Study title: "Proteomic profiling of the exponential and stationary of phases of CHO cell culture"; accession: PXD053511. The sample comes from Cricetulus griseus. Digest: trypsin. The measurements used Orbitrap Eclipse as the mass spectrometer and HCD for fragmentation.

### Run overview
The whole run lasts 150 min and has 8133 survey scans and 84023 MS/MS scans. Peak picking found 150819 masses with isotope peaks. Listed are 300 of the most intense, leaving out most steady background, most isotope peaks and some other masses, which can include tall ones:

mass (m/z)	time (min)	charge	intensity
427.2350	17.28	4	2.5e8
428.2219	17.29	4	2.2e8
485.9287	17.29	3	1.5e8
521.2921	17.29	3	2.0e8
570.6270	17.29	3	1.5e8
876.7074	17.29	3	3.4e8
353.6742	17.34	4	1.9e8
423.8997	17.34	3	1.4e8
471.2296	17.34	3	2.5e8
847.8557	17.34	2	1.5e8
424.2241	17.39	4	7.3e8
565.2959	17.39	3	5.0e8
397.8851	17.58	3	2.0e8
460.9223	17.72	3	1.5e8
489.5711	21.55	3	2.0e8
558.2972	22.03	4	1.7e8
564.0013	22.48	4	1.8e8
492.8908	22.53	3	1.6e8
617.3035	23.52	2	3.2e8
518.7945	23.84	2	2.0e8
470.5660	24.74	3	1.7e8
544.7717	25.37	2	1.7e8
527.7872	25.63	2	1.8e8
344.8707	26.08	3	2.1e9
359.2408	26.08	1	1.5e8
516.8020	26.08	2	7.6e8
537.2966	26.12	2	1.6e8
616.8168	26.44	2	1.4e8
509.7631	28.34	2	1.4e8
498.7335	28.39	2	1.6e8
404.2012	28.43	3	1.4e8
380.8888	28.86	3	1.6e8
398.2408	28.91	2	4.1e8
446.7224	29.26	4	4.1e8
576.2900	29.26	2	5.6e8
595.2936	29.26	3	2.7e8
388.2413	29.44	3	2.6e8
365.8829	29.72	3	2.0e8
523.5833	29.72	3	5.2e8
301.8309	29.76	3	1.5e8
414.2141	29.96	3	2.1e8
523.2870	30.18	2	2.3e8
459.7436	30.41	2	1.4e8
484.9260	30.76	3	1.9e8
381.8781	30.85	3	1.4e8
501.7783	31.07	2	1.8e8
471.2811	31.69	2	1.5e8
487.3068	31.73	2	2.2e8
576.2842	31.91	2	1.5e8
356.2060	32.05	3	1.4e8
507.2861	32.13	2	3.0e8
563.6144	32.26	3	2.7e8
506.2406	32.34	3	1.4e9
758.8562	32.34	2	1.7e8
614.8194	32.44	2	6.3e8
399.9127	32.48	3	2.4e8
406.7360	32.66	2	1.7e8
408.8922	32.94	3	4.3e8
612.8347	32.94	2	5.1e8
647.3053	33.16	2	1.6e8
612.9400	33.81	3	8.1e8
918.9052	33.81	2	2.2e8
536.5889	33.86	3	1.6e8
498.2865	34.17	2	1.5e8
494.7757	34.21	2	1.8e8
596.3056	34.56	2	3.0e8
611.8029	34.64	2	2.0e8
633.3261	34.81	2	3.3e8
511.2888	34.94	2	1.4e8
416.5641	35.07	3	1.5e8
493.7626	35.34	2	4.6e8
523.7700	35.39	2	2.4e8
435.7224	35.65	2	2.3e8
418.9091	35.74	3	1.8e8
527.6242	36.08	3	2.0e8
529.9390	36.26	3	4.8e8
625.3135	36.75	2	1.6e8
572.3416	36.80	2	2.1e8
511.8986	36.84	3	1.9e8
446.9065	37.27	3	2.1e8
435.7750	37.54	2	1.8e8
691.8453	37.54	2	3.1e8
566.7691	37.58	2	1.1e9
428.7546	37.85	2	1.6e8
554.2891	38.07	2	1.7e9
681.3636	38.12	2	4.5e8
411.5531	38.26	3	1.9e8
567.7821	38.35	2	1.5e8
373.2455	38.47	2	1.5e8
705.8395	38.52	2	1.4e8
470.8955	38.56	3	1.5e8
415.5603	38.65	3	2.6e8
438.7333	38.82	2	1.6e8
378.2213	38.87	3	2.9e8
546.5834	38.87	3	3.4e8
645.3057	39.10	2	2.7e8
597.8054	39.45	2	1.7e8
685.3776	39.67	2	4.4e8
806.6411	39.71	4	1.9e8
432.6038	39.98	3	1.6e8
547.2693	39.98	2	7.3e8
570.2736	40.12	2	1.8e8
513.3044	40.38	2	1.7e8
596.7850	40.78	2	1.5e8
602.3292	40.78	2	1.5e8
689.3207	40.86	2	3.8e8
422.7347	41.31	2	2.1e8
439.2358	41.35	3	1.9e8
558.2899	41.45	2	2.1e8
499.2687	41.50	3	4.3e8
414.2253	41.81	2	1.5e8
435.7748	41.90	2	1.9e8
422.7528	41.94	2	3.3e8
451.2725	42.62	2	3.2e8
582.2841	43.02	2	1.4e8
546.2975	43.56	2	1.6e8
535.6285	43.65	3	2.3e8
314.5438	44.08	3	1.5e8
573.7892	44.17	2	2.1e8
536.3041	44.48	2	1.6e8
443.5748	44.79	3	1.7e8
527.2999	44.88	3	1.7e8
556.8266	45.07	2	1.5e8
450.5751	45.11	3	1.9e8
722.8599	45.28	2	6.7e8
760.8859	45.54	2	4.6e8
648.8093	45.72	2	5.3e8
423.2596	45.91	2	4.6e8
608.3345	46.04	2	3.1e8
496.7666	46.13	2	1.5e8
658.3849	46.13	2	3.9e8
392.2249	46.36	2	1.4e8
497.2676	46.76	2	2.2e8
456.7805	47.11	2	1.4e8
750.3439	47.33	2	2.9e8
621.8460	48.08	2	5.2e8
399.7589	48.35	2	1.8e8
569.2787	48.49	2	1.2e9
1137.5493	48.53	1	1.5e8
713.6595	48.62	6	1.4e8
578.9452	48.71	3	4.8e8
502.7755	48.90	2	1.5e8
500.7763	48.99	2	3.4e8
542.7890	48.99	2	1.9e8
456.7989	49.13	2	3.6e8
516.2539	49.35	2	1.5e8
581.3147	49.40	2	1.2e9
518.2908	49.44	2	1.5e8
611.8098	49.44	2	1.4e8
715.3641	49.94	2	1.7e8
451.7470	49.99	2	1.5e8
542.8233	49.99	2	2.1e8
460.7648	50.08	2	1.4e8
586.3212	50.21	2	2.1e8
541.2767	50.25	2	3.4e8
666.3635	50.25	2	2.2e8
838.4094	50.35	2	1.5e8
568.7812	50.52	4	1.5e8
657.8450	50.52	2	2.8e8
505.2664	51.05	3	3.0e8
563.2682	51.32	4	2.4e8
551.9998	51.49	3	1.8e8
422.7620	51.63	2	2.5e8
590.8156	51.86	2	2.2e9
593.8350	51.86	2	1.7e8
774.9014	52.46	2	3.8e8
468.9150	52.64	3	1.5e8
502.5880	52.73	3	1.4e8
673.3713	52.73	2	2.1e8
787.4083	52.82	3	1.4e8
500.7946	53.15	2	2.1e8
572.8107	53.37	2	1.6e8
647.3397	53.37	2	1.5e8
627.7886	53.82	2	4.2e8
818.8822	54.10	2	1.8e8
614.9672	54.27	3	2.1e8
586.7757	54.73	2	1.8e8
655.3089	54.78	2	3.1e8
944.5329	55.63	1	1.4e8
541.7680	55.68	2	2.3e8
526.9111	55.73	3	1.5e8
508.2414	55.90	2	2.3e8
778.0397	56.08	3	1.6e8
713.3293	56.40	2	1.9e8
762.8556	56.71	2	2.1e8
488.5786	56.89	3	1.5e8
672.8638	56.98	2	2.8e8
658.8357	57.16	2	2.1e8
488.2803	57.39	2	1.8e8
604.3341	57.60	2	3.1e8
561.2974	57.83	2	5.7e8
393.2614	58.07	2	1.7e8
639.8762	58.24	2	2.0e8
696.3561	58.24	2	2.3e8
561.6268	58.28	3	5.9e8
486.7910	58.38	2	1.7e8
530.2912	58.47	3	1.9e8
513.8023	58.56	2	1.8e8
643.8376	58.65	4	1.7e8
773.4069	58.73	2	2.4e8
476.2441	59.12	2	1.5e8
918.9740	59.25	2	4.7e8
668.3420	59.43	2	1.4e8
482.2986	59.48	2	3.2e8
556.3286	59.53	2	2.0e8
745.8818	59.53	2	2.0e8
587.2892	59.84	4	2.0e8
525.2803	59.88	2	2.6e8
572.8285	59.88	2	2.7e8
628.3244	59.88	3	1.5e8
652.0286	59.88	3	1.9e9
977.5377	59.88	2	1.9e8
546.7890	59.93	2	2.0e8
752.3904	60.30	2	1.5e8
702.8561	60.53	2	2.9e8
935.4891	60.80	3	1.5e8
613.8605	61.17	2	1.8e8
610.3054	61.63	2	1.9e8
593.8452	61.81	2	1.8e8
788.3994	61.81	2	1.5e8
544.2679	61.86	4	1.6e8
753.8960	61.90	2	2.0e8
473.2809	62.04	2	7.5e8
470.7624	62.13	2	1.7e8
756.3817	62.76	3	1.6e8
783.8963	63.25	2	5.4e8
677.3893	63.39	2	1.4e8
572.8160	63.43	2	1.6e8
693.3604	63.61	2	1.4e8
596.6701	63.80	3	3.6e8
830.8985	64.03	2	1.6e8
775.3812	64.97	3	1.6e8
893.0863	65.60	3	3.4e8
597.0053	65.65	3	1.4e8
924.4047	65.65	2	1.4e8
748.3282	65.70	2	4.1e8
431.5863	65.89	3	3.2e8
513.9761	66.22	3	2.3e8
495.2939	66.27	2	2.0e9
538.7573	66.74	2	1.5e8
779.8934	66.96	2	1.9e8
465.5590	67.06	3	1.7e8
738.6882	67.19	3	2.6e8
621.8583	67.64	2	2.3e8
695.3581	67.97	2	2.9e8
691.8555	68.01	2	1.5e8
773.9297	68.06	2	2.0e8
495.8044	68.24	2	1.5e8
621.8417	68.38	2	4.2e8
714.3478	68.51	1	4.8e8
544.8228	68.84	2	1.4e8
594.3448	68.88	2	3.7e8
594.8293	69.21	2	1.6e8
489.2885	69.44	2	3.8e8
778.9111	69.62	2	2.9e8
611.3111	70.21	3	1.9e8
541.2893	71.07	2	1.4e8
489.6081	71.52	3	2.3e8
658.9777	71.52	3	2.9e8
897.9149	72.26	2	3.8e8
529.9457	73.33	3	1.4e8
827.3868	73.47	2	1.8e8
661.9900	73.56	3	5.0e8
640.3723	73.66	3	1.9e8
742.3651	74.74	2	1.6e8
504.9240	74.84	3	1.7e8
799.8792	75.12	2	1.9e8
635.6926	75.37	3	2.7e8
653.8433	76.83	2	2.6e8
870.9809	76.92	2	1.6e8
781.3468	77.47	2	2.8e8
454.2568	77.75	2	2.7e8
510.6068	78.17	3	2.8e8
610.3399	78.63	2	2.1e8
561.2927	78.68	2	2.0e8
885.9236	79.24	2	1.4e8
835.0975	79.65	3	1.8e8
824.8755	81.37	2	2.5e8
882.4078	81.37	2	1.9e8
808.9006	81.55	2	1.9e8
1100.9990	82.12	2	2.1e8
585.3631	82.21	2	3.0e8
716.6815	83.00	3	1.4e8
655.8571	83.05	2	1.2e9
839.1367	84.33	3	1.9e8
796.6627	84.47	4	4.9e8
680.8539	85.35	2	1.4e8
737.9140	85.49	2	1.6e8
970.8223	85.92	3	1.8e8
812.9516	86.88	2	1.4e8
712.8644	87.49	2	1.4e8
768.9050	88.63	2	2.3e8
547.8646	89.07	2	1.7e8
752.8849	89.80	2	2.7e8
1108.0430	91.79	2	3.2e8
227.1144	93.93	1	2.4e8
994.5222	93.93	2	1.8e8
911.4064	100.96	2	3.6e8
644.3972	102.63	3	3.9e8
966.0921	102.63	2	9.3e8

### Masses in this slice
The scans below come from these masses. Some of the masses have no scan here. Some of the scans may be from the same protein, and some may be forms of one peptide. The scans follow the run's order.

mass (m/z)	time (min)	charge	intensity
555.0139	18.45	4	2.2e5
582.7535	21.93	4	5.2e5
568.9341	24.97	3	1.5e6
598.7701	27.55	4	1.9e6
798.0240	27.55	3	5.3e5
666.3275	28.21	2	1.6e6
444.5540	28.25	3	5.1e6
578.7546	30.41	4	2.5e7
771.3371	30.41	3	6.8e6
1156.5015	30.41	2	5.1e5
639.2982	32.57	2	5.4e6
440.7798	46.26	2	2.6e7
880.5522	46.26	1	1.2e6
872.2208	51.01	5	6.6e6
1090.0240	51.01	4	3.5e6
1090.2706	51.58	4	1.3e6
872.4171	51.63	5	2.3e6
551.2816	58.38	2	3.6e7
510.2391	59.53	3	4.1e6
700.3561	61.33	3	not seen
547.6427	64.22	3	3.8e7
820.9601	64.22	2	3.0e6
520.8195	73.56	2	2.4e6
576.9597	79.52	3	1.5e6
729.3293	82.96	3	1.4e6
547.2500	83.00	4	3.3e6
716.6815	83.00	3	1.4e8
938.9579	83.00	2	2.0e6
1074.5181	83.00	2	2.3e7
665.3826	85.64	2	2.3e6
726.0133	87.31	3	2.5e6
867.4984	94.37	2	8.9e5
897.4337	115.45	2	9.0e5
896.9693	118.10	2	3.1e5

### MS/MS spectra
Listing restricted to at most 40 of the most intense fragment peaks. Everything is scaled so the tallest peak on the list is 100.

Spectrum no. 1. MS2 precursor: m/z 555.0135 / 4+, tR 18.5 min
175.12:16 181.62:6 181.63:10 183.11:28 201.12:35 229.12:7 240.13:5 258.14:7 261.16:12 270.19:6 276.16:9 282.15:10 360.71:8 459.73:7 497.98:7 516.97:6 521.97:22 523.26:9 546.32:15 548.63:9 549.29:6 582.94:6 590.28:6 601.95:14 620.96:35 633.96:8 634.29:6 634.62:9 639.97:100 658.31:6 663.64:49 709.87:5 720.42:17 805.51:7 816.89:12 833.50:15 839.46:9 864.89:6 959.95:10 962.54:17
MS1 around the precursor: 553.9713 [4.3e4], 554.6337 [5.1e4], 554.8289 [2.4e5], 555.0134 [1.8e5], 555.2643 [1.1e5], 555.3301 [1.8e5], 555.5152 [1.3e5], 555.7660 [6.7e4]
Candidate: EVAGGGNDENKVEAEKEAENK, 90%
From: High-mobility group nucleosome binding domain 5 (Hmgn5, G3I1P6)
Annotated peaks: 261.16 [y2], 590.28 [y5], 459.73 [y8^2], 816.89 [y14^2], 582.94 [y15^3], 601.95 [y16^3], 620.96 [y17^3], 639.97 [y18^3], 663.64 [y19^3], 497.98 [y19^4], 229.12 [b2], 282.15 [b3-18], 201.12 [a2], 240.13 [internal EK-18], 258.14 [internal EK]
Probably mixed in: RLPPQQIEK, 2+, precursor 554.83. Ions: 270.19 [b2], 276.16 [y2], 720.42 [b6], 833.50 [b7], 839.46 [y7], 962.54 [b8]

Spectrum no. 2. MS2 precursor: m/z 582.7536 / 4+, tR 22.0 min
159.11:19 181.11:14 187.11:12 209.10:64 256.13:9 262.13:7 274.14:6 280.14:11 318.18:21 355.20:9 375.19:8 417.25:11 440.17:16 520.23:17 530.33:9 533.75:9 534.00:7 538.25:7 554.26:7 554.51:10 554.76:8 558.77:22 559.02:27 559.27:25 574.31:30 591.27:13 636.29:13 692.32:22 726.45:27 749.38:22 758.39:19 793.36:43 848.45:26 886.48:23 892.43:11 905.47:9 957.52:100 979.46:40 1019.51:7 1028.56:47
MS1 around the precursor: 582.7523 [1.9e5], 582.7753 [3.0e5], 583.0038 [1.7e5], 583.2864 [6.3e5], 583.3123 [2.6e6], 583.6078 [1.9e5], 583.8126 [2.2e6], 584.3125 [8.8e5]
Candidate: METEEIKM(ox)NEDAEEDGGEKK, 45% or M(ox)ETEEIKMNEDAEEDGGEKK, 15% or something else, 40%
Too few site-determining ions to place the modification firmly.
From: High-mobility group nucleosome binding domain 5 (Hmgn5, G3I1P6), if the peptide is right
Annotated peaks, taking the likeliest candidate: nothing assigned
Probably mixed in: HAAC(cam)PVLVGNK, 2+, precursor 583.31. Ions: 209.10 [b2], 280.14 [b3], 318.18 [y3], 417.25 [y4], 440.17 [b4], 530.33 [y5], 636.29 [b6], 726.45 [y7], 749.38 [b7], 848.45 [b8], 886.48 [y8], 905.47 [b9], 957.52 [y9], 1019.51 [b10], 1028.56 [y10]

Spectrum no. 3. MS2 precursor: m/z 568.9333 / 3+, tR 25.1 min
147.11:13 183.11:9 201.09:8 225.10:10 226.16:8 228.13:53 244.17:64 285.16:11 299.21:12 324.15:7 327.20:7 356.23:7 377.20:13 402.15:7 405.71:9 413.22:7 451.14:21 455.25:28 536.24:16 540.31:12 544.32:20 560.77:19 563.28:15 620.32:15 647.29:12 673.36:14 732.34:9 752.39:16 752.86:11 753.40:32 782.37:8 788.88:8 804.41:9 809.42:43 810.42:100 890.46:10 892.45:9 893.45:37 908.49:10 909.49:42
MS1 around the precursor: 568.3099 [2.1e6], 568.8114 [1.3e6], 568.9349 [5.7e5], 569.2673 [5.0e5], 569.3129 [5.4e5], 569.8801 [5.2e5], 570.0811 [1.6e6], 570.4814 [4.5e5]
Candidate: AEVEEEVEEQKEEK, 60% or something else, 40%
From: High-mobility group nucleosome binding domain 5 (Hmgn5, G3I1P6), if the peptide is right
Annotated peaks: 147.11 [y1], 752.86 [y12^2], 201.09 [b2]
Probably mixed in: AGVVGPELHEK, 2+, precursor 568.31. Ions: 228.13 [b3], 327.20 [b4], 413.22 [y3], 752.39 [y6], 809.42 [y7], 908.49 [y8]

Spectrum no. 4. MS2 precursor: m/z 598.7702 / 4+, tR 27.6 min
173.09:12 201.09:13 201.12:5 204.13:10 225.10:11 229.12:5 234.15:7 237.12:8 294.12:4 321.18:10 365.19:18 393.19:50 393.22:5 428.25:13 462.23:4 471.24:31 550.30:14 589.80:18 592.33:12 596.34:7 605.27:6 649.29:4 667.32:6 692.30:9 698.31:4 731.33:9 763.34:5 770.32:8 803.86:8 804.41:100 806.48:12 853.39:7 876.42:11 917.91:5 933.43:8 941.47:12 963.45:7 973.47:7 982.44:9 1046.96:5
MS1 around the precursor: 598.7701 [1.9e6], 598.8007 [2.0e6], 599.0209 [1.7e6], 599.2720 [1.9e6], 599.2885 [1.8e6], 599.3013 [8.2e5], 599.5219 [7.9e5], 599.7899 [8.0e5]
Candidate: AEVEEEVEEQKEEKEEEDGK, 90%
From: High-mobility group nucleosome binding domain 5 (Hmgn5, G3I1P6)
Annotated peaks: 204.13 [y2], 803.86 [y13^2], 853.39 [y14^2], 917.91 [y15^2], 982.44 [y16^2], 1046.96 [y17^2], 698.31 [y17^3], 731.33 [y18^3], 201.09 [b2], 173.09 [a2]

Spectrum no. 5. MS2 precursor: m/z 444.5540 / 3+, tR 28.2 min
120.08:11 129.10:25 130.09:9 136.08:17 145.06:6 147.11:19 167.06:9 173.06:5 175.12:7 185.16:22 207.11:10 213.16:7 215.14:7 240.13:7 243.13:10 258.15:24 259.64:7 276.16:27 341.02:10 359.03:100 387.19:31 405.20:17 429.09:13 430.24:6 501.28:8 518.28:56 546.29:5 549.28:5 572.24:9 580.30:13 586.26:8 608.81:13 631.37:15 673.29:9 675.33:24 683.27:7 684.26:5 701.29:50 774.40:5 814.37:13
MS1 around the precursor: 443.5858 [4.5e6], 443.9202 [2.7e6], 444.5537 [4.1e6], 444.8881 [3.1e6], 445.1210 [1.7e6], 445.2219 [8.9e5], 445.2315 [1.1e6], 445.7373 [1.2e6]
Candidate: DGNREEILEEK, 99%
From: High-mobility group nucleosome binding domain 5 (Hmgn5, G3I1P6)
Annotated peaks: 147.11 [y1], 276.16 [y2], 405.20 [y3], 518.28 [y4], 259.64 [y4^2], 631.37 [y5], 580.30 [y9^2], 608.81 [y10^2], 173.06 [b2], 572.24 [b5], 701.29 [b6], 814.37 [b7], 129.10 [y1-18], 130.09 [y1-17], 258.15 [y2-18], 387.19 [y3-18], 683.27 [b6-18], 684.26 [b6-17], 145.06 [a2], 673.29 [a6], 215.14 [internal EI-28], 243.13 [internal EI]

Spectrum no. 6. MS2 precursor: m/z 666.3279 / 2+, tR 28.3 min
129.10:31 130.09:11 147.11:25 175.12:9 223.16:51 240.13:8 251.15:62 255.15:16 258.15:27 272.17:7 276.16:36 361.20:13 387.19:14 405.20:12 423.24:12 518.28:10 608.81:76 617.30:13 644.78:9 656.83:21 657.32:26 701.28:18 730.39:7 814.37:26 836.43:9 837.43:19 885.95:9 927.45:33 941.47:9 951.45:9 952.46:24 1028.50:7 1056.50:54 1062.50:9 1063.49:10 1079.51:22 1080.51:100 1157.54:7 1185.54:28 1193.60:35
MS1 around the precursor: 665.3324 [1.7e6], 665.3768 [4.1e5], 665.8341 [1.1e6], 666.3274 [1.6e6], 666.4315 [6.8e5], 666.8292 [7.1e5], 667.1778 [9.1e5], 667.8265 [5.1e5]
Same neutral mass as scan 5, in a different charge state and at about the same time. Shared peaks include that scan's b6, b7, y1, y2, y3, y4 and y10^2.
Candidate: DGNREEILEEK, 99%
From: High-mobility group nucleosome binding domain 5 (Hmgn5, G3I1P6)
Annotated peaks: 147.11 [y1], 276.16 [y2], 405.20 [y3], 518.28 [y4], 608.81 [y10^2], 701.28 [b6], 814.37 [b7], 927.45 [b8], 1056.50 [b9], 1185.54 [b10], 129.10 [y1-18], 130.09 [y1-17], 258.15 [y2-18], 387.19 [y3-18], 1028.50 [a9], 1157.54 [a10], 657.32 [precursor-18^2]

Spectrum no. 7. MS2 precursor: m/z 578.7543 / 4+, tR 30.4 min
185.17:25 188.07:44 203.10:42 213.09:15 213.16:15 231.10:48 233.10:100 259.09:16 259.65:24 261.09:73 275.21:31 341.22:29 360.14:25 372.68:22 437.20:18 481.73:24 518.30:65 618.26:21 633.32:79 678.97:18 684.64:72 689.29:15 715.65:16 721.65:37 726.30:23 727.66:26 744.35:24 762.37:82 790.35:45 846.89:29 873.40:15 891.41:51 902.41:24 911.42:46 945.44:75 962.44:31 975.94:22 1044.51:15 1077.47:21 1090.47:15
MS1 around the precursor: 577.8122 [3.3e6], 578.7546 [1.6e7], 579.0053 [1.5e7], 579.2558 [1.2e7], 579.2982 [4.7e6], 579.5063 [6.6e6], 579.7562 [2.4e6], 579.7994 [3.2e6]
Candidate: METEEIKMNEDAEEDGGEKK, 99%
From: High-mobility group nucleosome binding domain 5 (Hmgn5, G3I1P6)
Annotated peaks: 275.21 [y2], 518.30 [y5], 259.65 [y5^2], 633.32 [y6], 762.37 [y7], 891.41 [y8], 962.44 [y9], 481.73 [y9^2], 1077.47 [y10], 726.30 [y13^2], 790.35 [y14^2], 846.89 [y15^2], 911.42 [y16^2], 975.94 [y17^2], 684.64 [y18^3], 727.66 [y19^3], 261.09 [b2], 744.35 [y7-18], 372.68 [y7-18^2], 873.40 [y8-18], 437.20 [y8-18^2], 902.41 [y16-18^2], 233.10 [a2], 203.10 [internal ET-28], 213.09 [internal ET-18], 231.10 [internal ET], 259.09 [internal EE], 360.14 [internal ETE]

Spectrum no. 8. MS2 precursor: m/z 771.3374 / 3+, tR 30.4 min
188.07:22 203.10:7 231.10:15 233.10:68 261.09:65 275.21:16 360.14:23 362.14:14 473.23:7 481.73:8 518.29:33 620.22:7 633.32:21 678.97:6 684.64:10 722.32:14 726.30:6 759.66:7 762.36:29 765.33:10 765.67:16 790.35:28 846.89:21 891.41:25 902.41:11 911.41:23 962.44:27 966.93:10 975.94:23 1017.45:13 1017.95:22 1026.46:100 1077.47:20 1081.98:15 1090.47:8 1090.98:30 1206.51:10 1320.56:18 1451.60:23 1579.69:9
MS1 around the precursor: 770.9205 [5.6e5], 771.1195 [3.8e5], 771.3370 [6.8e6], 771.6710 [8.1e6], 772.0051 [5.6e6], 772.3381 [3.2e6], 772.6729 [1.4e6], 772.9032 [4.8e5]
Same neutral mass as scan 7, in a different charge state and at about the same time. Shared peaks include that scan's y9^2, y10, y13^2, y14^2, y15^2, y16^2, y17^2 and y18^3.
Candidate: METEEIKMNEDAEEDGGEKK, 99%
From: High-mobility group nucleosome binding domain 5 (Hmgn5, G3I1P6)
Annotated peaks: 275.21 [y2], 518.29 [y5], 633.32 [y6], 762.36 [y7], 891.41 [y8], 962.44 [y9], 481.73 [y9^2], 1077.47 [y10], 1206.51 [y11], 1320.56 [y12], 1451.60 [y13], 726.30 [y13^2], 1579.69 [y14], 790.35 [y14^2], 846.89 [y15^2], 911.41 [y16^2], 975.94 [y17^2], 1026.46 [y18^2], 684.64 [y18^3], 1090.98 [y19^2], 261.09 [b2], 362.14 [b3], 620.22 [b5], 902.41 [y16-18^2], 966.93 [y17-18^2], 1017.45 [y18-18^2], 1017.95 [y18-17^2], 1081.98 [y19-18^2], 233.10 [a2], 765.33 [precursor-18^3], 765.67 [precursor-17^3], 203.10 [internal ET-28], 231.10 [internal ET], 360.14 [internal ETE], 473.23 [internal TEEI]

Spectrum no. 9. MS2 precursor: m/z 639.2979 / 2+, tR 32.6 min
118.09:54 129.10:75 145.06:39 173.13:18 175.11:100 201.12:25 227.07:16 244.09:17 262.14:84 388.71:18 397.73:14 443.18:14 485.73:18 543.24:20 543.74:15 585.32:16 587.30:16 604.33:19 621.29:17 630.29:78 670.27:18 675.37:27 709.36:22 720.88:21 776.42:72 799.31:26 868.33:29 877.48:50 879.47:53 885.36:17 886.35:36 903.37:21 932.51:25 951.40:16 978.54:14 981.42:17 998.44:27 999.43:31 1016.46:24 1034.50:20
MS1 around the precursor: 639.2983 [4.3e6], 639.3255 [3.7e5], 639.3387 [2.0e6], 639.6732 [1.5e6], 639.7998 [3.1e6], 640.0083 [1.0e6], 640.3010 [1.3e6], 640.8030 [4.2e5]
Candidate: QDGEKEESLSGV, 90%
From: High-mobility group nucleosome binding domain 5 (Hmgn5, G3I1P6)
Annotated peaks: 118.09 [y1], 175.11 [y2], 262.14 [y3], 1034.50 [y10], 244.09 [b2], 903.37 [b8], 1016.46 [b9], 227.07 [b2-17], 670.27 [b6-17], 799.31 [b7-17], 885.36 [b8-18], 886.35 [b8-17], 443.18 [b8-18^2], 998.44 [b9-18], 999.43 [b9-17], 543.24 [b10-18^2], 543.74 [b10-17^2], 630.29 [precursor-18^2], 145.06 [internal SG], 173.13 [internal SL-28], 201.12 [internal SL]

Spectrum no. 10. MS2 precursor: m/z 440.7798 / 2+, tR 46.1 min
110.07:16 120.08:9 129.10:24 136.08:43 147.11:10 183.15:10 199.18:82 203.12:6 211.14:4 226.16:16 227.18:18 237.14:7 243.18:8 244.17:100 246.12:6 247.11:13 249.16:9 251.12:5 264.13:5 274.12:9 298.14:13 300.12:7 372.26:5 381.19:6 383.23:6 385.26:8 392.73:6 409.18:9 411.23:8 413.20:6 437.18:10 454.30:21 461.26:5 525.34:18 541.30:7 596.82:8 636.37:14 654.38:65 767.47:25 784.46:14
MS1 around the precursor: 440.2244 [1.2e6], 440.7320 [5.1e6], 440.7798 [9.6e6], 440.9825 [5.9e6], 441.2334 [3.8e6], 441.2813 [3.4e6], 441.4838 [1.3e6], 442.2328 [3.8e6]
Candidate: IIEAPIPK, 99%
From: High-mobility group nucleosome binding domain 5 (Hmgn5, G3I1P6)
Annotated peaks: 147.11 [y1], 244.17 [y2], 454.30 [y4], 525.34 [y5], 654.38 [y6], 767.47 [y7], 227.18 [b2], 129.10 [y1-18], 226.16 [y2-18], 636.37 [y6-18], 199.18 [a2], 183.15 [internal PI-28], 211.14 [internal PI], 298.14 [internal EAP], 411.23 [internal IEAP]

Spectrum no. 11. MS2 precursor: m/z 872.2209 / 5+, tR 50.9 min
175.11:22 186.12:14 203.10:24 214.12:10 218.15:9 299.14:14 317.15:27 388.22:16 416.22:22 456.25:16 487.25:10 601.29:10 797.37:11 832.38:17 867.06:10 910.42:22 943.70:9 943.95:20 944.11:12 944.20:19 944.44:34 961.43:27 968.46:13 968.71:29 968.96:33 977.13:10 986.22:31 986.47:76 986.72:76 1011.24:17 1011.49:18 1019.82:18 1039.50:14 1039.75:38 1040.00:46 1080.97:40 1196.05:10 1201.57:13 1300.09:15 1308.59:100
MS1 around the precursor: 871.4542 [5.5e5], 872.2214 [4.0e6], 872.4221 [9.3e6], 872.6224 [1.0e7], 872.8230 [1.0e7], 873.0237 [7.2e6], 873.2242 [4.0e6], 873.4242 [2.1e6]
Candidate: TTNVAVEENKDVGAVTIPETKPEDVKEEC(cam)NVENAENGEAK, 90%
From: High-mobility group nucleosome binding domain 5 (Hmgn5, G3I1P6)
Annotated peaks: 218.15 [y2], 832.38 [y8], 961.43 [y9], 910.42 [y16^2], 1080.97 [y19^2], 797.37 [y21^3], 1308.59 [y23^2], 944.11 [y25^3], 977.13 [y26^3], 1019.82 [y28^3], 203.10 [b2], 317.15 [b3], 416.22 [b4], 487.25 [b5], 1201.57 [b11], 601.29 [b11^2], 1300.09 [y23-17^2], 299.14 [b3-18], 175.11 [a2], 388.22 [a4], 186.12 [internal NV-28], 214.12 [internal NV], 456.25 [internal PETK], 944.44 [y25^3 isotope]

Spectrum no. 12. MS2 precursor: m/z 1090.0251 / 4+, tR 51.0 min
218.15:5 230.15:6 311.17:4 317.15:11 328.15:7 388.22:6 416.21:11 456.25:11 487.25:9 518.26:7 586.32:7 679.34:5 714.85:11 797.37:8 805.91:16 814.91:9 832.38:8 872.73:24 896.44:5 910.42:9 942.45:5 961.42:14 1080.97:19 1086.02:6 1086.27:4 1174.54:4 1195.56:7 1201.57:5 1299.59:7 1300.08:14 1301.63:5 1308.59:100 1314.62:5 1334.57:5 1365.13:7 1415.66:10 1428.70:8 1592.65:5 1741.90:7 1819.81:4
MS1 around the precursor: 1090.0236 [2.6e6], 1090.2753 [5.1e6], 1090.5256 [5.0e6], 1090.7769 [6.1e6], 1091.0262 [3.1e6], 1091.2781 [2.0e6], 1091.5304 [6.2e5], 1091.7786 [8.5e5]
Same neutral mass as scan 11, at another charge and at about the same time. Shared peaks include that scan's b11, y2, y8, y9, y16^2, y19^2, y21^3 and y23^2.
Candidate: TTNVAVEENKDVGAVTIPETKPEDVKEEC(cam)NVENAENGEAK, 99%
From: High-mobility group nucleosome binding domain 5 (Hmgn5, G3I1P6)
Annotated peaks: 218.15 [y2], 518.26 [y5], 832.38 [y8], 961.42 [y9], 1174.54 [y11], 1334.57 [y12], 1592.65 [y14], 1819.81 [y16], 910.42 [y16^2], 1080.97 [y19^2], 797.37 [y21^3], 1308.59 [y23^2], 872.73 [y23^3], 1365.13 [y24^2], 1415.66 [y25^2], 1314.62 [y36^3], 317.15 [b3], 416.21 [b4], 487.25 [b5], 586.32 [b6], 1201.57 [b11], 679.34 [b13^2], 1428.70 [b14], 714.85 [b14^2], 814.91 [b16^2], 1741.90 [b17], 1299.59 [y23-18^2], 1300.08 [y23-17^2], 805.91 [b16-18^2], 388.22 [a4], 230.15 [internal TK], 328.15 [internal PET], 456.25 [internal PETK]

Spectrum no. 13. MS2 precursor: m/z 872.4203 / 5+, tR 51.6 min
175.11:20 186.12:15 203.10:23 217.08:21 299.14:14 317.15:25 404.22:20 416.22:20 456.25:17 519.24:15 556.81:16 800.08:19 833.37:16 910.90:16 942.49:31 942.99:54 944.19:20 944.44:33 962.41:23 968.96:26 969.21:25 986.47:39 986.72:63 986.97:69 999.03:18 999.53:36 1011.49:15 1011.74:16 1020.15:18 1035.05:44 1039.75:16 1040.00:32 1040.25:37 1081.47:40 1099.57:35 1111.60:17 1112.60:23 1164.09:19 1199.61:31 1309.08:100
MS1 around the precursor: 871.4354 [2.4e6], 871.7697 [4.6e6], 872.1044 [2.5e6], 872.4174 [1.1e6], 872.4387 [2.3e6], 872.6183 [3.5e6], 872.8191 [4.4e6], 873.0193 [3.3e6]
Against scan 12, the neutral mass is about 0.99 Da heavier. The peaks in common include that scan's b3 and b4. Moved by the same mass, divided by the ion's charge: that scan's y5 to 519.24, y8 to 833.37, y9 to 962.41, y16^2 to 910.90, y19^2 to 1081.47.
Candidate: TTNVAVEENKDVGAVTIPETKPEDVKEEC(cam)NVENAEN(deam)GEAK, 90%
From: High-mobility group nucleosome binding domain 5 (Hmgn5, G3I1P6)
Annotated peaks: 404.22 [y4], 519.24 [y5], 833.37 [y8], 962.41 [y9], 910.90 [y16^2], 1081.47 [y19^2], 1309.08 [y23^2], 944.44 [y25^3], 1020.15 [y28^3], 203.10 [b2], 317.15 [b3], 416.22 [b4], 299.14 [b3-18], 175.11 [a2], 456.25 [internal PETK]

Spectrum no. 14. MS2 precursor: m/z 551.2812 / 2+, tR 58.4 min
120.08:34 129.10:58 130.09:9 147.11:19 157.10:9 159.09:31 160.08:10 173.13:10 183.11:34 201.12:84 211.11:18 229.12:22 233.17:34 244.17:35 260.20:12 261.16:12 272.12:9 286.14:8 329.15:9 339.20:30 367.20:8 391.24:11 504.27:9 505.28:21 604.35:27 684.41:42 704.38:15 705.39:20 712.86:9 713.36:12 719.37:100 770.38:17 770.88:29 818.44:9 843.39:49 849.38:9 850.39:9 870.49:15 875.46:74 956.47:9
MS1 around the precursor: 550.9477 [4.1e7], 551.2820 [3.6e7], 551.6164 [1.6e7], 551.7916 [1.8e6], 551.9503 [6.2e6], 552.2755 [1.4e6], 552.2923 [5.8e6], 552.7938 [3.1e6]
Candidate: KAAGDASQEPK, 60% or something else, 40%
From: High-mobility group nucleosome binding domain 5 (Hmgn5, G3I1P6), if the peptide is right
Annotated peaks: 147.11 [y1], 244.17 [y2], 129.10 [y1-18], 130.09 [y1-17], 286.14 [y5-17^2], 183.11 [b2-17]

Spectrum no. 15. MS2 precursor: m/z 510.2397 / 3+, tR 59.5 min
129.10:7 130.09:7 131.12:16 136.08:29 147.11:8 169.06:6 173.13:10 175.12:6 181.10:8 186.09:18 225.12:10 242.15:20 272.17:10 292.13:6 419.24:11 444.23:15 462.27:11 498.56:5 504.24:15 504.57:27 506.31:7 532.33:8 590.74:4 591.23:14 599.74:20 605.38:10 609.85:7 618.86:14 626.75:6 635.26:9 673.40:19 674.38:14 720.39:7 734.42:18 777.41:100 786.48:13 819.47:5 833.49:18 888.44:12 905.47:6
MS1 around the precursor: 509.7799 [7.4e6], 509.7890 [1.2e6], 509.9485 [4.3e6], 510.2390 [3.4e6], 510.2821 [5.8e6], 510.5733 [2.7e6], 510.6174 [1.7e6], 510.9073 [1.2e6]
Candidate: no confident match

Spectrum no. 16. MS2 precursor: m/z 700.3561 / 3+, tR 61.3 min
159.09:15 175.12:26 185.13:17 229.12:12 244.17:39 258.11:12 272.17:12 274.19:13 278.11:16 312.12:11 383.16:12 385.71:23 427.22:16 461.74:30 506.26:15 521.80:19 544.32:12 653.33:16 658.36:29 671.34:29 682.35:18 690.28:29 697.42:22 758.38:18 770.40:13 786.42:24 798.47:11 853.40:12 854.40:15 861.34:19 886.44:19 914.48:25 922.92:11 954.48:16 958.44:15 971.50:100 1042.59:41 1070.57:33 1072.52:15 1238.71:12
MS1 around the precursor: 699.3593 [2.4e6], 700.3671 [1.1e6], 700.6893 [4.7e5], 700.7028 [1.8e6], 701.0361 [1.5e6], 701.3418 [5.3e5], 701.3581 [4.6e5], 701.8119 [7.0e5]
Candidate: AAGDASQEMPVPFTPEVKPK, 90%
From: a variant or close relative of High-mobility group nucleosome binding domain 5 (Hmgn5, G3I1P6)
Annotated peaks: 244.17 [y2], 697.42 [y6], 798.47 [y7], 1042.59 [y9], 521.80 [y9^2], 1238.71 [y11], 861.34 [b9]
Probably mixed in: QEAAASLVTSAVGQQNGNVVR, 3+, precursor 700.37. Ions: 175.12 [y1], 258.11 [b2], 274.19 [y2], 544.32 [y5], 658.36 [y6], 671.34 [b7], 770.40 [b8], 786.42 [y7], 914.48 [y8], 971.50 [y9], 1070.57 [y10]

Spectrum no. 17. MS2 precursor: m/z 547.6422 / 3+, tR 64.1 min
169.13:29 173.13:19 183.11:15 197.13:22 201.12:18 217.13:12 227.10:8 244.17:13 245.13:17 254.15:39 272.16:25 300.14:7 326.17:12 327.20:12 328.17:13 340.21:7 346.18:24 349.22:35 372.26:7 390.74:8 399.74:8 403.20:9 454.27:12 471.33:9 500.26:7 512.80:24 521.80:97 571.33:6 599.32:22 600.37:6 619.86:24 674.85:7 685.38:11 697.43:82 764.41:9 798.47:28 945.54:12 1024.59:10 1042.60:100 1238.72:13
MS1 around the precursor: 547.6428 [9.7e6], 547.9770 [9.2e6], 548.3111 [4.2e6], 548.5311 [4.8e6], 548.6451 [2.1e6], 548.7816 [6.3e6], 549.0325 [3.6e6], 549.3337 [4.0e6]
Candidate: LSAMPVPFTPEVKPK, 99%
From: High-mobility group nucleosome binding domain 5 (Hmgn5, G3I1P6)
Annotated peaks: 244.17 [y2], 372.26 [y3], 471.33 [y4], 600.37 [y5], 697.43 [y6], 349.22 [y6^2], 798.47 [y7], 399.74 [y7^2], 945.54 [y8], 1042.60 [y9], 521.80 [y9^2], 571.33 [y10^2], 1238.72 [y11], 619.86 [y11^2], 685.38 [y12^2], 764.41 [y14^2], 201.12 [b2], 272.16 [b3], 403.20 [b4], 500.26 [b5], 599.32 [b6], 340.21 [y6-18^2], 390.74 [y7-18^2], 1024.59 [y9-18], 512.80 [y9-18^2], 183.11 [b2-18], 254.15 [b3-18], 173.13 [a2], 169.13 [internal PV-28], 197.13 [internal PV], 217.13 [internal PF-28], 227.10 [internal PE], 245.13 [internal PF], 300.14 [internal AMP], 326.17 [internal PEV], 328.17 [internal MPV], 346.18 [internal PFT], 454.27 [internal PEVK]

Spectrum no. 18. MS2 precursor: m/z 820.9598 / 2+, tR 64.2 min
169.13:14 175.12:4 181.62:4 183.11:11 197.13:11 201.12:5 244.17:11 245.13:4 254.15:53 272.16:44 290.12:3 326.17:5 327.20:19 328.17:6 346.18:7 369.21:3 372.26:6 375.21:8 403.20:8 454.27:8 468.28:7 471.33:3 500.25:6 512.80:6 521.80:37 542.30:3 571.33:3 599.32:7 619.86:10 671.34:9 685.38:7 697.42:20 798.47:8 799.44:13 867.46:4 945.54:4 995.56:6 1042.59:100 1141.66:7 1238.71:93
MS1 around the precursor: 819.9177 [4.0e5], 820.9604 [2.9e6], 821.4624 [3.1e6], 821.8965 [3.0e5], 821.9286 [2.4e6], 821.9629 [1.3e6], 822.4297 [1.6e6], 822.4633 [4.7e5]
The same neutral mass as scan 17, in a different charge state and at about the same time. Shared peaks include scan 17's y7, y8, y9, y9^2, y10^2, y11, y11^2 and y12^2.
Candidate: LSAMPVPFTPEVKPK, 99%
From: High-mobility group nucleosome binding domain 5 (Hmgn5, G3I1P6)
Annotated peaks: 244.17 [y2], 372.26 [y3], 471.33 [y4], 697.42 [y6], 798.47 [y7], 945.54 [y8], 1042.59 [y9], 521.80 [y9^2], 1141.66 [y10], 571.33 [y10^2], 1238.71 [y11], 619.86 [y11^2], 685.38 [y12^2], 201.12 [b2], 272.16 [b3], 403.20 [b4], 500.25 [b5], 599.32 [b6], 512.80 [y9-18^2], 183.11 [b2-18], 254.15 [b3-18], 375.21 [a4], 169.13 [internal PV-28], 197.13 [internal PV], 245.13 [internal PF], 290.12 [internal SAM], 326.17 [internal PEV], 328.17 [internal MPV], 346.18 [internal PFT], 454.27 [internal PEVK], 542.30 [internal PVPFT], 671.34 [internal PFTPEV]

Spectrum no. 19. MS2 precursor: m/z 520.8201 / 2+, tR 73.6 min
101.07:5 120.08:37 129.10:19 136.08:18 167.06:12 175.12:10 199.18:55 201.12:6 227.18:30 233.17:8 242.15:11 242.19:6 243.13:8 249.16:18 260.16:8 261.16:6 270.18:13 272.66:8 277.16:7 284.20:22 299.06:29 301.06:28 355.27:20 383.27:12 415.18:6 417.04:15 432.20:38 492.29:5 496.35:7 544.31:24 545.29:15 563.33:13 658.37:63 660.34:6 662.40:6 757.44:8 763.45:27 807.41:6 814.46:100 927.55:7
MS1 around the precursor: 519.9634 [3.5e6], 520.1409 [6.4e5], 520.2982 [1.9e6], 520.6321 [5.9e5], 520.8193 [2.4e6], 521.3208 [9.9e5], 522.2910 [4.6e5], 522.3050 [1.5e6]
Candidate: LLGVLIPC(cam)R, 99%
From: [Pyruvate dehydrogenase [acetyl-transferring]]-phosphatase 2, mitochondrial (A0A8C2LH22)
Annotated peaks: 175.12 [y1], 432.20 [y3], 545.29 [y4], 658.37 [y5], 757.44 [y6], 814.46 [y7], 927.55 [y8], 227.18 [b2], 284.20 [b3], 383.27 [b4], 496.35 [b5], 415.18 [y3-17], 199.18 [a2], 355.27 [a4], 270.18 [internal LGV]

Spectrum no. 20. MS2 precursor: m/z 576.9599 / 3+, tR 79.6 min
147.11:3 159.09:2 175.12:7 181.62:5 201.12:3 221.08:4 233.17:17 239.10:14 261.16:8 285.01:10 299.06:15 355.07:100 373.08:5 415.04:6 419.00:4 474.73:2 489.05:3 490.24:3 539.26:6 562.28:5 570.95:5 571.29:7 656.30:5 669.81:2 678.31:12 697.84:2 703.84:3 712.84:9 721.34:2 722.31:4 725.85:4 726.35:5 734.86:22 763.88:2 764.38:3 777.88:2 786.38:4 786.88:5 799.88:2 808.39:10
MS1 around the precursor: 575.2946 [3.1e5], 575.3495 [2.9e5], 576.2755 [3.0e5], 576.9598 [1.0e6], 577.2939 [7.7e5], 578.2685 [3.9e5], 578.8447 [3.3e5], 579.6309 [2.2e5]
Candidate: LFIGGLNVQTSESGLR plus a calcium ion in place of two protons (+37.947 Da), site not determined, 30% or something else, 70%
From: Heterogeneous nuclear ribonucleoprotein A0 (A0A8C2LJU2), if the peptide is right
Annotated peaks: 175.12 [y1], 678.31 [y13^2], 734.86 [y14^2], 490.24 [y14^3], 808.39 [y15^2], 539.26 [y15^3], 261.16 [b2], 669.81 [y13-17^2], 725.85 [y14-18^2], 726.35 [y14-17^2], 799.88 [y15-17^2], 233.17 [a2], 570.95 [precursor-18^3], 571.29 [precursor-17^3]

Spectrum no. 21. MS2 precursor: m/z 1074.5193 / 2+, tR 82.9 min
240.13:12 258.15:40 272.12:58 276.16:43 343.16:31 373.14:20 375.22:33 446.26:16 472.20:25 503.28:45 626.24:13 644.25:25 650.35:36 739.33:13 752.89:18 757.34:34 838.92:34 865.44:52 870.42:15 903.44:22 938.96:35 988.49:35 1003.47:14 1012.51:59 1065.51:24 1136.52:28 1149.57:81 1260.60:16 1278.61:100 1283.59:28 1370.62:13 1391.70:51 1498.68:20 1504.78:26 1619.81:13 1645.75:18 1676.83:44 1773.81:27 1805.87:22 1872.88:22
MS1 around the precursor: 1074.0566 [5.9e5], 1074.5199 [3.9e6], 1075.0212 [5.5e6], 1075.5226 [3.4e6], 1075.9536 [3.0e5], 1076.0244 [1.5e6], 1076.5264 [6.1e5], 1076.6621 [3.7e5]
Candidate: GDVAEGDLIEHFSQFGAVEK, 99%
From: Heterogeneous nuclear ribonucleoprotein A0 (A0A8C2LJU2)
Annotated peaks: 276.16 [y2], 375.22 [y3], 446.26 [y4], 503.28 [y5], 650.35 [y6], 865.44 [y8], 1012.51 [y9], 1149.57 [y10], 1278.61 [y11], 1391.70 [y12], 1504.78 [y13], 752.89 [y13^2], 1619.81 [y14], 1676.83 [y15], 838.92 [y15^2], 1805.87 [y16], 903.44 [y16^2], 938.96 [y17^2], 988.49 [y18^2], 272.12 [b3], 343.16 [b4], 472.20 [b5], 644.25 [b7], 757.34 [b8], 870.42 [b9], 1136.52 [b11], 1283.59 [b12], 1370.62 [b13], 1498.68 [b14], 1645.75 [b15], 1773.81 [b17], 1872.88 [b18], 258.15 [y2-18], 1260.60 [y11-18], 626.24 [b7-18], 739.33 [b8-18], 1065.51 [precursor-18^2], 373.14 [internal AEGD]

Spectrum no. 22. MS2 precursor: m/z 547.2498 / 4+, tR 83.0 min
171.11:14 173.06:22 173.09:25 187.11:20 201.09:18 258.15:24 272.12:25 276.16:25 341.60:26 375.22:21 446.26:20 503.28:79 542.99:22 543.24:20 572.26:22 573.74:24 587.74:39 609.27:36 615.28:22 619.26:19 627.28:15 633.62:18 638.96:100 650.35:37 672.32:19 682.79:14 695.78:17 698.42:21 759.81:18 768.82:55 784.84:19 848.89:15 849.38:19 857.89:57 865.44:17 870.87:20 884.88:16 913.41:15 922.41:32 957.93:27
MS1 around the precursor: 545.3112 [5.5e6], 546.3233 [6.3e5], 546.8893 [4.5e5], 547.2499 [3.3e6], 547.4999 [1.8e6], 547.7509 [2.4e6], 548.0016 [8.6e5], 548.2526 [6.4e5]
Compared with scan 21, this peptide measures about 37.95 Da heavier. The peaks in common include that scan's b3, y2, y3, y4, y5, y6 and y8. Moved by the same mass, divided by the ion's charge: scan 21's y15^2 to 857.89, y16^2 to 922.41, y17^2 to 957.93.
Candidate: GDVAEGDLIEHFSQFGAVEK + a calcium ion in place of two protons (+37.947 Da) (site open), 90%
From: Heterogeneous nuclear ribonucleoprotein A0 (A0A8C2LJU2)
Annotated peaks: 276.16 [y2], 375.22 [y3], 446.26 [y4], 503.28 [y5], 650.35 [y6], 865.44 [y8], 857.89 [y15^2], 572.26 [y15^3], 922.41 [y16^2], 615.28 [y16^3], 957.93 [y17^2], 638.96 [y17^3], 173.06 [b2], 272.12 [b3], 587.74 [b11^2], 768.82 [b14^2], 870.87 [b16^2], 258.15 [y2-18], 848.89 [y15-18^2], 849.38 [y15-17^2], 913.41 [y16-18^2], 695.78 [b13-18^2], 759.81 [b14-18^2], 542.99 [precursor-17^4], 171.11 [internal VA], 173.09 [internal AE-28], 201.09 [internal AE], 543.24 [precursor-17^4 isotope]

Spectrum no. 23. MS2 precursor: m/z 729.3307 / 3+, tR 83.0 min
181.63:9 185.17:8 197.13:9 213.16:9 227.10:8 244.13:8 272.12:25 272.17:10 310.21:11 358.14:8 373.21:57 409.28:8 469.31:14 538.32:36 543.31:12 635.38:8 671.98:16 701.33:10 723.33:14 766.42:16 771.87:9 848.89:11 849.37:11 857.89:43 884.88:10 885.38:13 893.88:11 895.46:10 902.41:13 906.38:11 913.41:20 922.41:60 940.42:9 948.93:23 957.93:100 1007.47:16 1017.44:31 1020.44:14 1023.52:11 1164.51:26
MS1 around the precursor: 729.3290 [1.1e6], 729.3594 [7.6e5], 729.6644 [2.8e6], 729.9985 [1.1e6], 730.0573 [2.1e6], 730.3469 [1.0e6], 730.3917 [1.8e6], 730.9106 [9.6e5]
Candidate: GDVAEGDLIEHFSQFGAVEK + a calcium ion in place of two protons (+37.947 Da) (site open), 40% or something else, 60%
From: Heterogeneous nuclear ribonucleoprotein A0 (A0A8C2LJU2), if the peptide is right
Annotated peaks: 771.87 [y13^2], 857.89 [y15^2], 922.41 [y16^2], 957.93 [y17^2], 1007.47 [y18^2], 671.98 [y18^3], 272.12 [b3], 906.38 [b17^2], 1020.44 [b19^2], 848.89 [y15-18^2], 849.37 [y15-17^2], 913.41 [y16-18^2], 948.93 [y17-18^2], 244.13 [a3], 723.33 [precursor-18^3]

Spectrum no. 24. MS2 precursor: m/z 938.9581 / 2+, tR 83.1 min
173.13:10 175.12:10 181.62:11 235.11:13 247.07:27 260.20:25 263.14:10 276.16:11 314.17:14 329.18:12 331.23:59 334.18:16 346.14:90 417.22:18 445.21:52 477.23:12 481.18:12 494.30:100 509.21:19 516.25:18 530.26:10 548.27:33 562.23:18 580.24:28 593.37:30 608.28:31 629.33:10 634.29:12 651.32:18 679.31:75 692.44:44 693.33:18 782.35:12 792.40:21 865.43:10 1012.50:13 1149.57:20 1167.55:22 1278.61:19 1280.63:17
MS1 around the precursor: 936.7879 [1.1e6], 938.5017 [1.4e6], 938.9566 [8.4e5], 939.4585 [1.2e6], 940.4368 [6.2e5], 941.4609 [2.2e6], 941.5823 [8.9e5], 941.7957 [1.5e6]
Against scan 21, the neutral mass is about 271.12 Da lighter. The two peak together, so the shorter may have broken off the longer in the ion source. Recurring here: scan 21's y2, y8, y9, y10 and y11.
Candidate: AEGDLIEHFSQFGAVEK, 75% or something else, 25%
From: Heterogeneous nuclear ribonucleoprotein A0 (A0A8C2LJU2), if the peptide is right
Annotated peaks: 276.16 [y2], 865.43 [y8], 1012.50 [y9], 1149.57 [y10], 1278.61 [y11], 679.31 [b12-17^2]

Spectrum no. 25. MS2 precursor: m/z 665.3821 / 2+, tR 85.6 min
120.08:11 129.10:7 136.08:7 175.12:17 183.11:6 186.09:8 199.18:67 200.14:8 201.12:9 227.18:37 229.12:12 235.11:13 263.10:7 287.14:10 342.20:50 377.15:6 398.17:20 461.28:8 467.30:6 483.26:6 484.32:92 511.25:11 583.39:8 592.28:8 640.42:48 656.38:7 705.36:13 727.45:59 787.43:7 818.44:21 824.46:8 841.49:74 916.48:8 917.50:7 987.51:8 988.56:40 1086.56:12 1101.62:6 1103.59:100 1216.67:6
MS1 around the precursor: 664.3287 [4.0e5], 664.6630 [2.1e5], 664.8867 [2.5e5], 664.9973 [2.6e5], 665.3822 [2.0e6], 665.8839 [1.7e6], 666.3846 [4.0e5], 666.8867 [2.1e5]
Candidate: LLDFNSGVPVLR, 99%
From: [Pyruvate dehydrogenase [acetyl-transferring]]-phosphatase 2, mitochondrial (A0A8C2LH22)
Annotated peaks: 175.12 [y1], 484.32 [y4], 583.39 [y5], 640.42 [y6], 727.45 [y7], 841.49 [y8], 988.56 [y9], 1103.59 [y10], 1216.67 [y11], 227.18 [b2], 342.20 [b3], 467.30 [y4-17], 824.46 [y8-17], 1086.56 [y10-17], 199.18 [a2], 656.38 [precursor-18^2], 201.12 [internal LD-28], 229.12 [internal LD], 235.11 [internal DF-28], 263.10 [internal DF], 377.15 [internal DFN], 120.08 [immonium F]

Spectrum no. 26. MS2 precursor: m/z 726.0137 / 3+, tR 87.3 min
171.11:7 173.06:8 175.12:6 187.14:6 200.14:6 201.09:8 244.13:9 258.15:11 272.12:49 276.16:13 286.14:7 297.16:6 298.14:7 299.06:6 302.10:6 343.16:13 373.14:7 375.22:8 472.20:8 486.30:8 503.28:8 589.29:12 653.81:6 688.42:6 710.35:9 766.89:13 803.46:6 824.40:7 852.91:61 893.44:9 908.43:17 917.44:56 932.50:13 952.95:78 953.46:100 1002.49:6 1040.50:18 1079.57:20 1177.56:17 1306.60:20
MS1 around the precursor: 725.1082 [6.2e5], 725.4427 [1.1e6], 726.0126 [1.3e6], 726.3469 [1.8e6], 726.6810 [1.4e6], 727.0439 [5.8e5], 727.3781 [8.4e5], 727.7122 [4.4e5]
Against scan 21, this peptide measures about 28.00 Da heavier. Shared peaks include scan 21's b3, b4, b5, y2, y3 and y5. Moved by the same mass, divided by the ion's charge: that scan's y8 to 893.44, y9 to 1040.50, y10 to 1177.56, y11 to 1306.60, y13^2 to 766.89.
Candidate: GDVAEGDLIEHFS(fo)QFGAVEK, 85% or something else, 15%
From: Heterogeneous nuclear ribonucleoprotein A0 (A0A8C2LJU2)
Annotated peaks: 276.16 [y2], 375.22 [y3], 503.28 [y5], 893.44 [y8], 1040.50 [y9], 1177.56 [y10], 589.29 [y10^2], 1306.60 [y11], 653.81 [y11^2], 710.35 [y12^2], 766.89 [y13^2], 824.40 [y14^2], 852.91 [y15^2], 917.44 [y16^2], 952.95 [y17^2], 1002.49 [y18^2], 173.06 [b2], 272.12 [b3], 343.16 [b4], 472.20 [b5], 258.15 [y2-18], 908.43 [y16-18^2], 244.13 [a3], 171.11 [internal VA], 201.09 [internal AE], 286.14 [internal DVA], 302.10 [internal EGD], 373.14 [internal AEGD], 953.46 [y17^2 isotope]

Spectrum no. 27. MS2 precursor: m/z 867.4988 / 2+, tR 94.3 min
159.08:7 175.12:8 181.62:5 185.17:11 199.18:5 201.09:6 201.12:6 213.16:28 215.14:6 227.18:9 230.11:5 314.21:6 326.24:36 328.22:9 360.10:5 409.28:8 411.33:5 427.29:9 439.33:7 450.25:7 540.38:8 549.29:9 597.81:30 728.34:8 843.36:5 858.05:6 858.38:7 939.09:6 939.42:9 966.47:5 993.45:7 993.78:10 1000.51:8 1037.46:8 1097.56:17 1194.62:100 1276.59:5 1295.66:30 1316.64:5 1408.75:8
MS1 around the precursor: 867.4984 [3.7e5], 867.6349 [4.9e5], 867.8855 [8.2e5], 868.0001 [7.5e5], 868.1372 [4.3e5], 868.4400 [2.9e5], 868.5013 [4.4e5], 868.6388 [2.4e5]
Candidate: VILITPPPLGEAAWEK, 90%
From: Isoamyl acetate-hydrolyzing esterase 1 homolog (I79_023269, G3IHH9)
Annotated peaks: 1000.51 [y9], 1097.56 [y10], 549.29 [y10^2], 1194.62 [y11], 597.81 [y11^2], 1295.66 [y12], 1408.75 [y13], 213.16 [b2], 326.24 [b3], 439.33 [b4], 540.38 [b5], 185.17 [a2], 411.33 [a4], 199.18 [internal IL-28], 201.09 [internal EA], 215.14 [internal IT], 227.18 [internal IL], 328.22 [internal LIT]

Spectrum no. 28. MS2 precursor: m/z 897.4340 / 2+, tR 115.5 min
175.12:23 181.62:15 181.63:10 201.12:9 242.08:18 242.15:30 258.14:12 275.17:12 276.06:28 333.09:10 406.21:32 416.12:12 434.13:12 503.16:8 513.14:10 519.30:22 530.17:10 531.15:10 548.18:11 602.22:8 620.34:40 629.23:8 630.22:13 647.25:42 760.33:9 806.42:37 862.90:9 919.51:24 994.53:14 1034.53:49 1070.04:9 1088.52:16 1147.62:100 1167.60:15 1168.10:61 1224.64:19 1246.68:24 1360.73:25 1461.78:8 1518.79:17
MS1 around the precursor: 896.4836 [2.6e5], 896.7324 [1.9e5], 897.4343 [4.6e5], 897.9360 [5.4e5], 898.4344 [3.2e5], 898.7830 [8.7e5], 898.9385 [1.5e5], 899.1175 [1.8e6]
Candidate: DC(cam)GTNVLDLWTLMQK, 99%
From: Isoamyl acetate-hydrolyzing esterase 1 homolog (I79_023269, G3IHH9)
Annotated peaks: 275.17 [y2], 406.21 [y3], 519.30 [y4], 620.34 [y5], 806.42 [y6], 919.51 [y7], 1034.53 [y8], 1147.62 [y9], 1246.68 [y10], 1360.73 [y11], 1461.78 [y12], 1518.79 [y13], 276.06 [b2], 333.09 [b3], 434.13 [b4], 548.18 [b5], 647.25 [b6], 760.33 [b7], 258.14 [y2-17], 416.12 [b4-18], 530.17 [b5-18], 531.15 [b5-17], 629.23 [b6-18], 630.22 [b6-17]

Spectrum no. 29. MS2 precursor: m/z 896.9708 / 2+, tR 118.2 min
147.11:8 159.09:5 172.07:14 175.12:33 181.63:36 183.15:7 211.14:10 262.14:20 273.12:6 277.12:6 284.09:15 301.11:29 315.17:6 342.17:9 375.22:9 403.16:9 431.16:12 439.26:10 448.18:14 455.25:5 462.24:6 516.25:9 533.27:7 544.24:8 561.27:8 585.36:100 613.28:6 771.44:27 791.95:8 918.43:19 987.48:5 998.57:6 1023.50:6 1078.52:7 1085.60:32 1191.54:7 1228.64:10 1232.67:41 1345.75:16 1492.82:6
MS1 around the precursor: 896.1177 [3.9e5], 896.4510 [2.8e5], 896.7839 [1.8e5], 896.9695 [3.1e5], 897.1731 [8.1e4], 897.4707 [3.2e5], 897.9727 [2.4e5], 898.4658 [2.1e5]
Candidate: GNEFLFSNLWPLLDK, 99%
From: Isoamyl acetate-hydrolyzing esterase 1 homolog (I79_023269, G3IHH9)
Annotated peaks: 147.11 [y1], 262.14 [y2], 375.22 [y3], 585.36 [y5], 771.44 [y6], 998.57 [y8], 1085.60 [y9], 1232.67 [y10], 1345.75 [y11], 1492.82 [y12], 172.07 [b2], 301.11 [b3], 448.18 [b4], 561.27 [b5], 284.09 [b3-17], 431.16 [b4-17], 544.24 [b5-17], 1191.54 [b10-17], 273.12 [a3], 533.27 [a5], 183.15 [internal PL-28], 211.14 [internal PL], 277.12 [internal EF], 315.17 [internal SNL], 439.26 [internal PLLD], 462.24 [internal LFSN], 159.09 [immonium W]

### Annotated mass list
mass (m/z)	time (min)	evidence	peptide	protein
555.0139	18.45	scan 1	EVAGGGNDENKVEAEKEAENK	Hmgn5
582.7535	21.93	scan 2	METEEIKM(ox)NEDAEEDGGEKK (only a guess)	Hmgn5, if the peptide is right
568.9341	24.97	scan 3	AEVEEEVEEQKEEK (uncertain)	Hmgn5, if the peptide is right
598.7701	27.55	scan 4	AEVEEEVEEQKEEKEEEDGK	Hmgn5
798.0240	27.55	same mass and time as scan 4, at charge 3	AEVEEEVEEQKEEKEEEDGK	Hmgn5
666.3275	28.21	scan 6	DGNREEILEEK	Hmgn5
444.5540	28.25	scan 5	DGNREEILEEK	Hmgn5
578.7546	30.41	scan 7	METEEIKMNEDAEEDGGEKK	Hmgn5
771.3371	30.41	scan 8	METEEIKMNEDAEEDGGEKK	Hmgn5
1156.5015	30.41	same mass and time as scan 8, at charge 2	METEEIKMNEDAEEDGGEKK	Hmgn5
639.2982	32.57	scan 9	QDGEKEESLSGV	Hmgn5
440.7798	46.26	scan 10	IIEAPIPK	Hmgn5
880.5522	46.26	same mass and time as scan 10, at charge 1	IIEAPIPK	Hmgn5
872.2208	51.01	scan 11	TTNVAVEENKDVGAVTIPETKPEDVKEEC(cam)NVENAENGEAK	Hmgn5
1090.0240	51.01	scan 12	TTNVAVEENKDVGAVTIPETKPEDVKEEC(cam)NVENAENGEAK	Hmgn5
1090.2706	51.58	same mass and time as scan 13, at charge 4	TTNVAVEENKDVGAVTIPETKPEDVKEEC(cam)NVENAEN(deam)GEAK	Hmgn5
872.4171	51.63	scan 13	TTNVAVEENKDVGAVTIPETKPEDVKEEC(cam)NVENAEN(deam)GEAK	Hmgn5
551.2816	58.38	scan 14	KAAGDASQEPK (uncertain)	Hmgn5, if the peptide is right
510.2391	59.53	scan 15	unknown	-
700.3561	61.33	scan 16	AAGDASQEMPVPFTPEVKPK	a variant or close relative of Hmgn5
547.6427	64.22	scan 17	LSAMPVPFTPEVKPK	Hmgn5
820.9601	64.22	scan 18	LSAMPVPFTPEVKPK	Hmgn5
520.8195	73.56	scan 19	LLGVLIPC(cam)R	[Pyruvate dehydrogenase [acetyl-transferring]]-phosphatase 2, mitochondrial (A0A8C2LH22)
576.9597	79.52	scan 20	LFIGGLNVQTSESGLR + a calcium ion in place of two protons (+37.947 Da) (site open) (only a guess)	Heterogeneous nuclear ribonucleoprotein A0 (A0A8C2LJU2), if the peptide is right
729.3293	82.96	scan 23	GDVAEGDLIEHFSQFGAVEK and a calcium ion in place of two protons (+37.947 Da), position not fixed by the fragments (only a guess)	Heterogeneous nuclear ribonucleoprotein A0 (A0A8C2LJU2), if the peptide is right
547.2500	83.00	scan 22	GDVAEGDLIEHFSQFGAVEK with a calcium ion in place of two protons (+37.947 Da); the site is not settled	Heterogeneous nuclear ribonucleoprotein A0 (A0A8C2LJU2)
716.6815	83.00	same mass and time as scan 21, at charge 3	GDVAEGDLIEHFSQFGAVEK	Heterogeneous nuclear ribonucleoprotein A0 (A0A8C2LJU2)
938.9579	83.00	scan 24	AEGDLIEHFSQFGAVEK (uncertain)	Heterogeneous nuclear ribonucleoprotein A0 (A0A8C2LJU2), if the peptide is right
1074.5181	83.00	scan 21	GDVAEGDLIEHFSQFGAVEK	Heterogeneous nuclear ribonucleoprotein A0 (A0A8C2LJU2)
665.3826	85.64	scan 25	LLDFNSGVPVLR	[Pyruvate dehydrogenase [acetyl-transferring]]-phosphatase 2, mitochondrial (A0A8C2LH22)
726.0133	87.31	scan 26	GDVAEGDLIEHFS(fo)QFGAVEK	Heterogeneous nuclear ribonucleoprotein A0 (A0A8C2LJU2)
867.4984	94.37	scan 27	VILITPPPLGEAAWEK	Isoamyl acetate-hydrolyzing esterase 1 homolog (G3IHH9)
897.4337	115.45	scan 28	DC(cam)GTNVLDLWTLMQK	Isoamyl acetate-hydrolyzing esterase 1 homolog (G3IHH9)
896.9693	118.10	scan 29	GNEFLFSNLWPLLDK	Isoamyl acetate-hydrolyzing esterase 1 homolog (G3IHH9)

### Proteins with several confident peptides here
- Scans 1, 4, 5, 6, 7, 8, 9, 10, 11, 12, 13, 16, 17 and 18: 9 peptides of High-mobility group nucleosome binding domain 5 (Hmgn5, G3I1P6) or of its close relatives. Scans 2, 3 and 14 may belong here too.
- Scans 19 and 25: 2 peptides of [Pyruvate dehydrogenase [acetyl-transferring]]-phosphatase 2, mitochondrial (A0A8C2LH22). These scans cover residues 96-107 and 337-345 of its 542 residues.
- Scans 27, 28 and 29: 3 peptides of Isoamyl acetate-hydrolyzing esterase 1 homolog (I79_023269, G3IHH9). These scans cover residues 159-174, 203-217 and 236-250 of its 280 residues.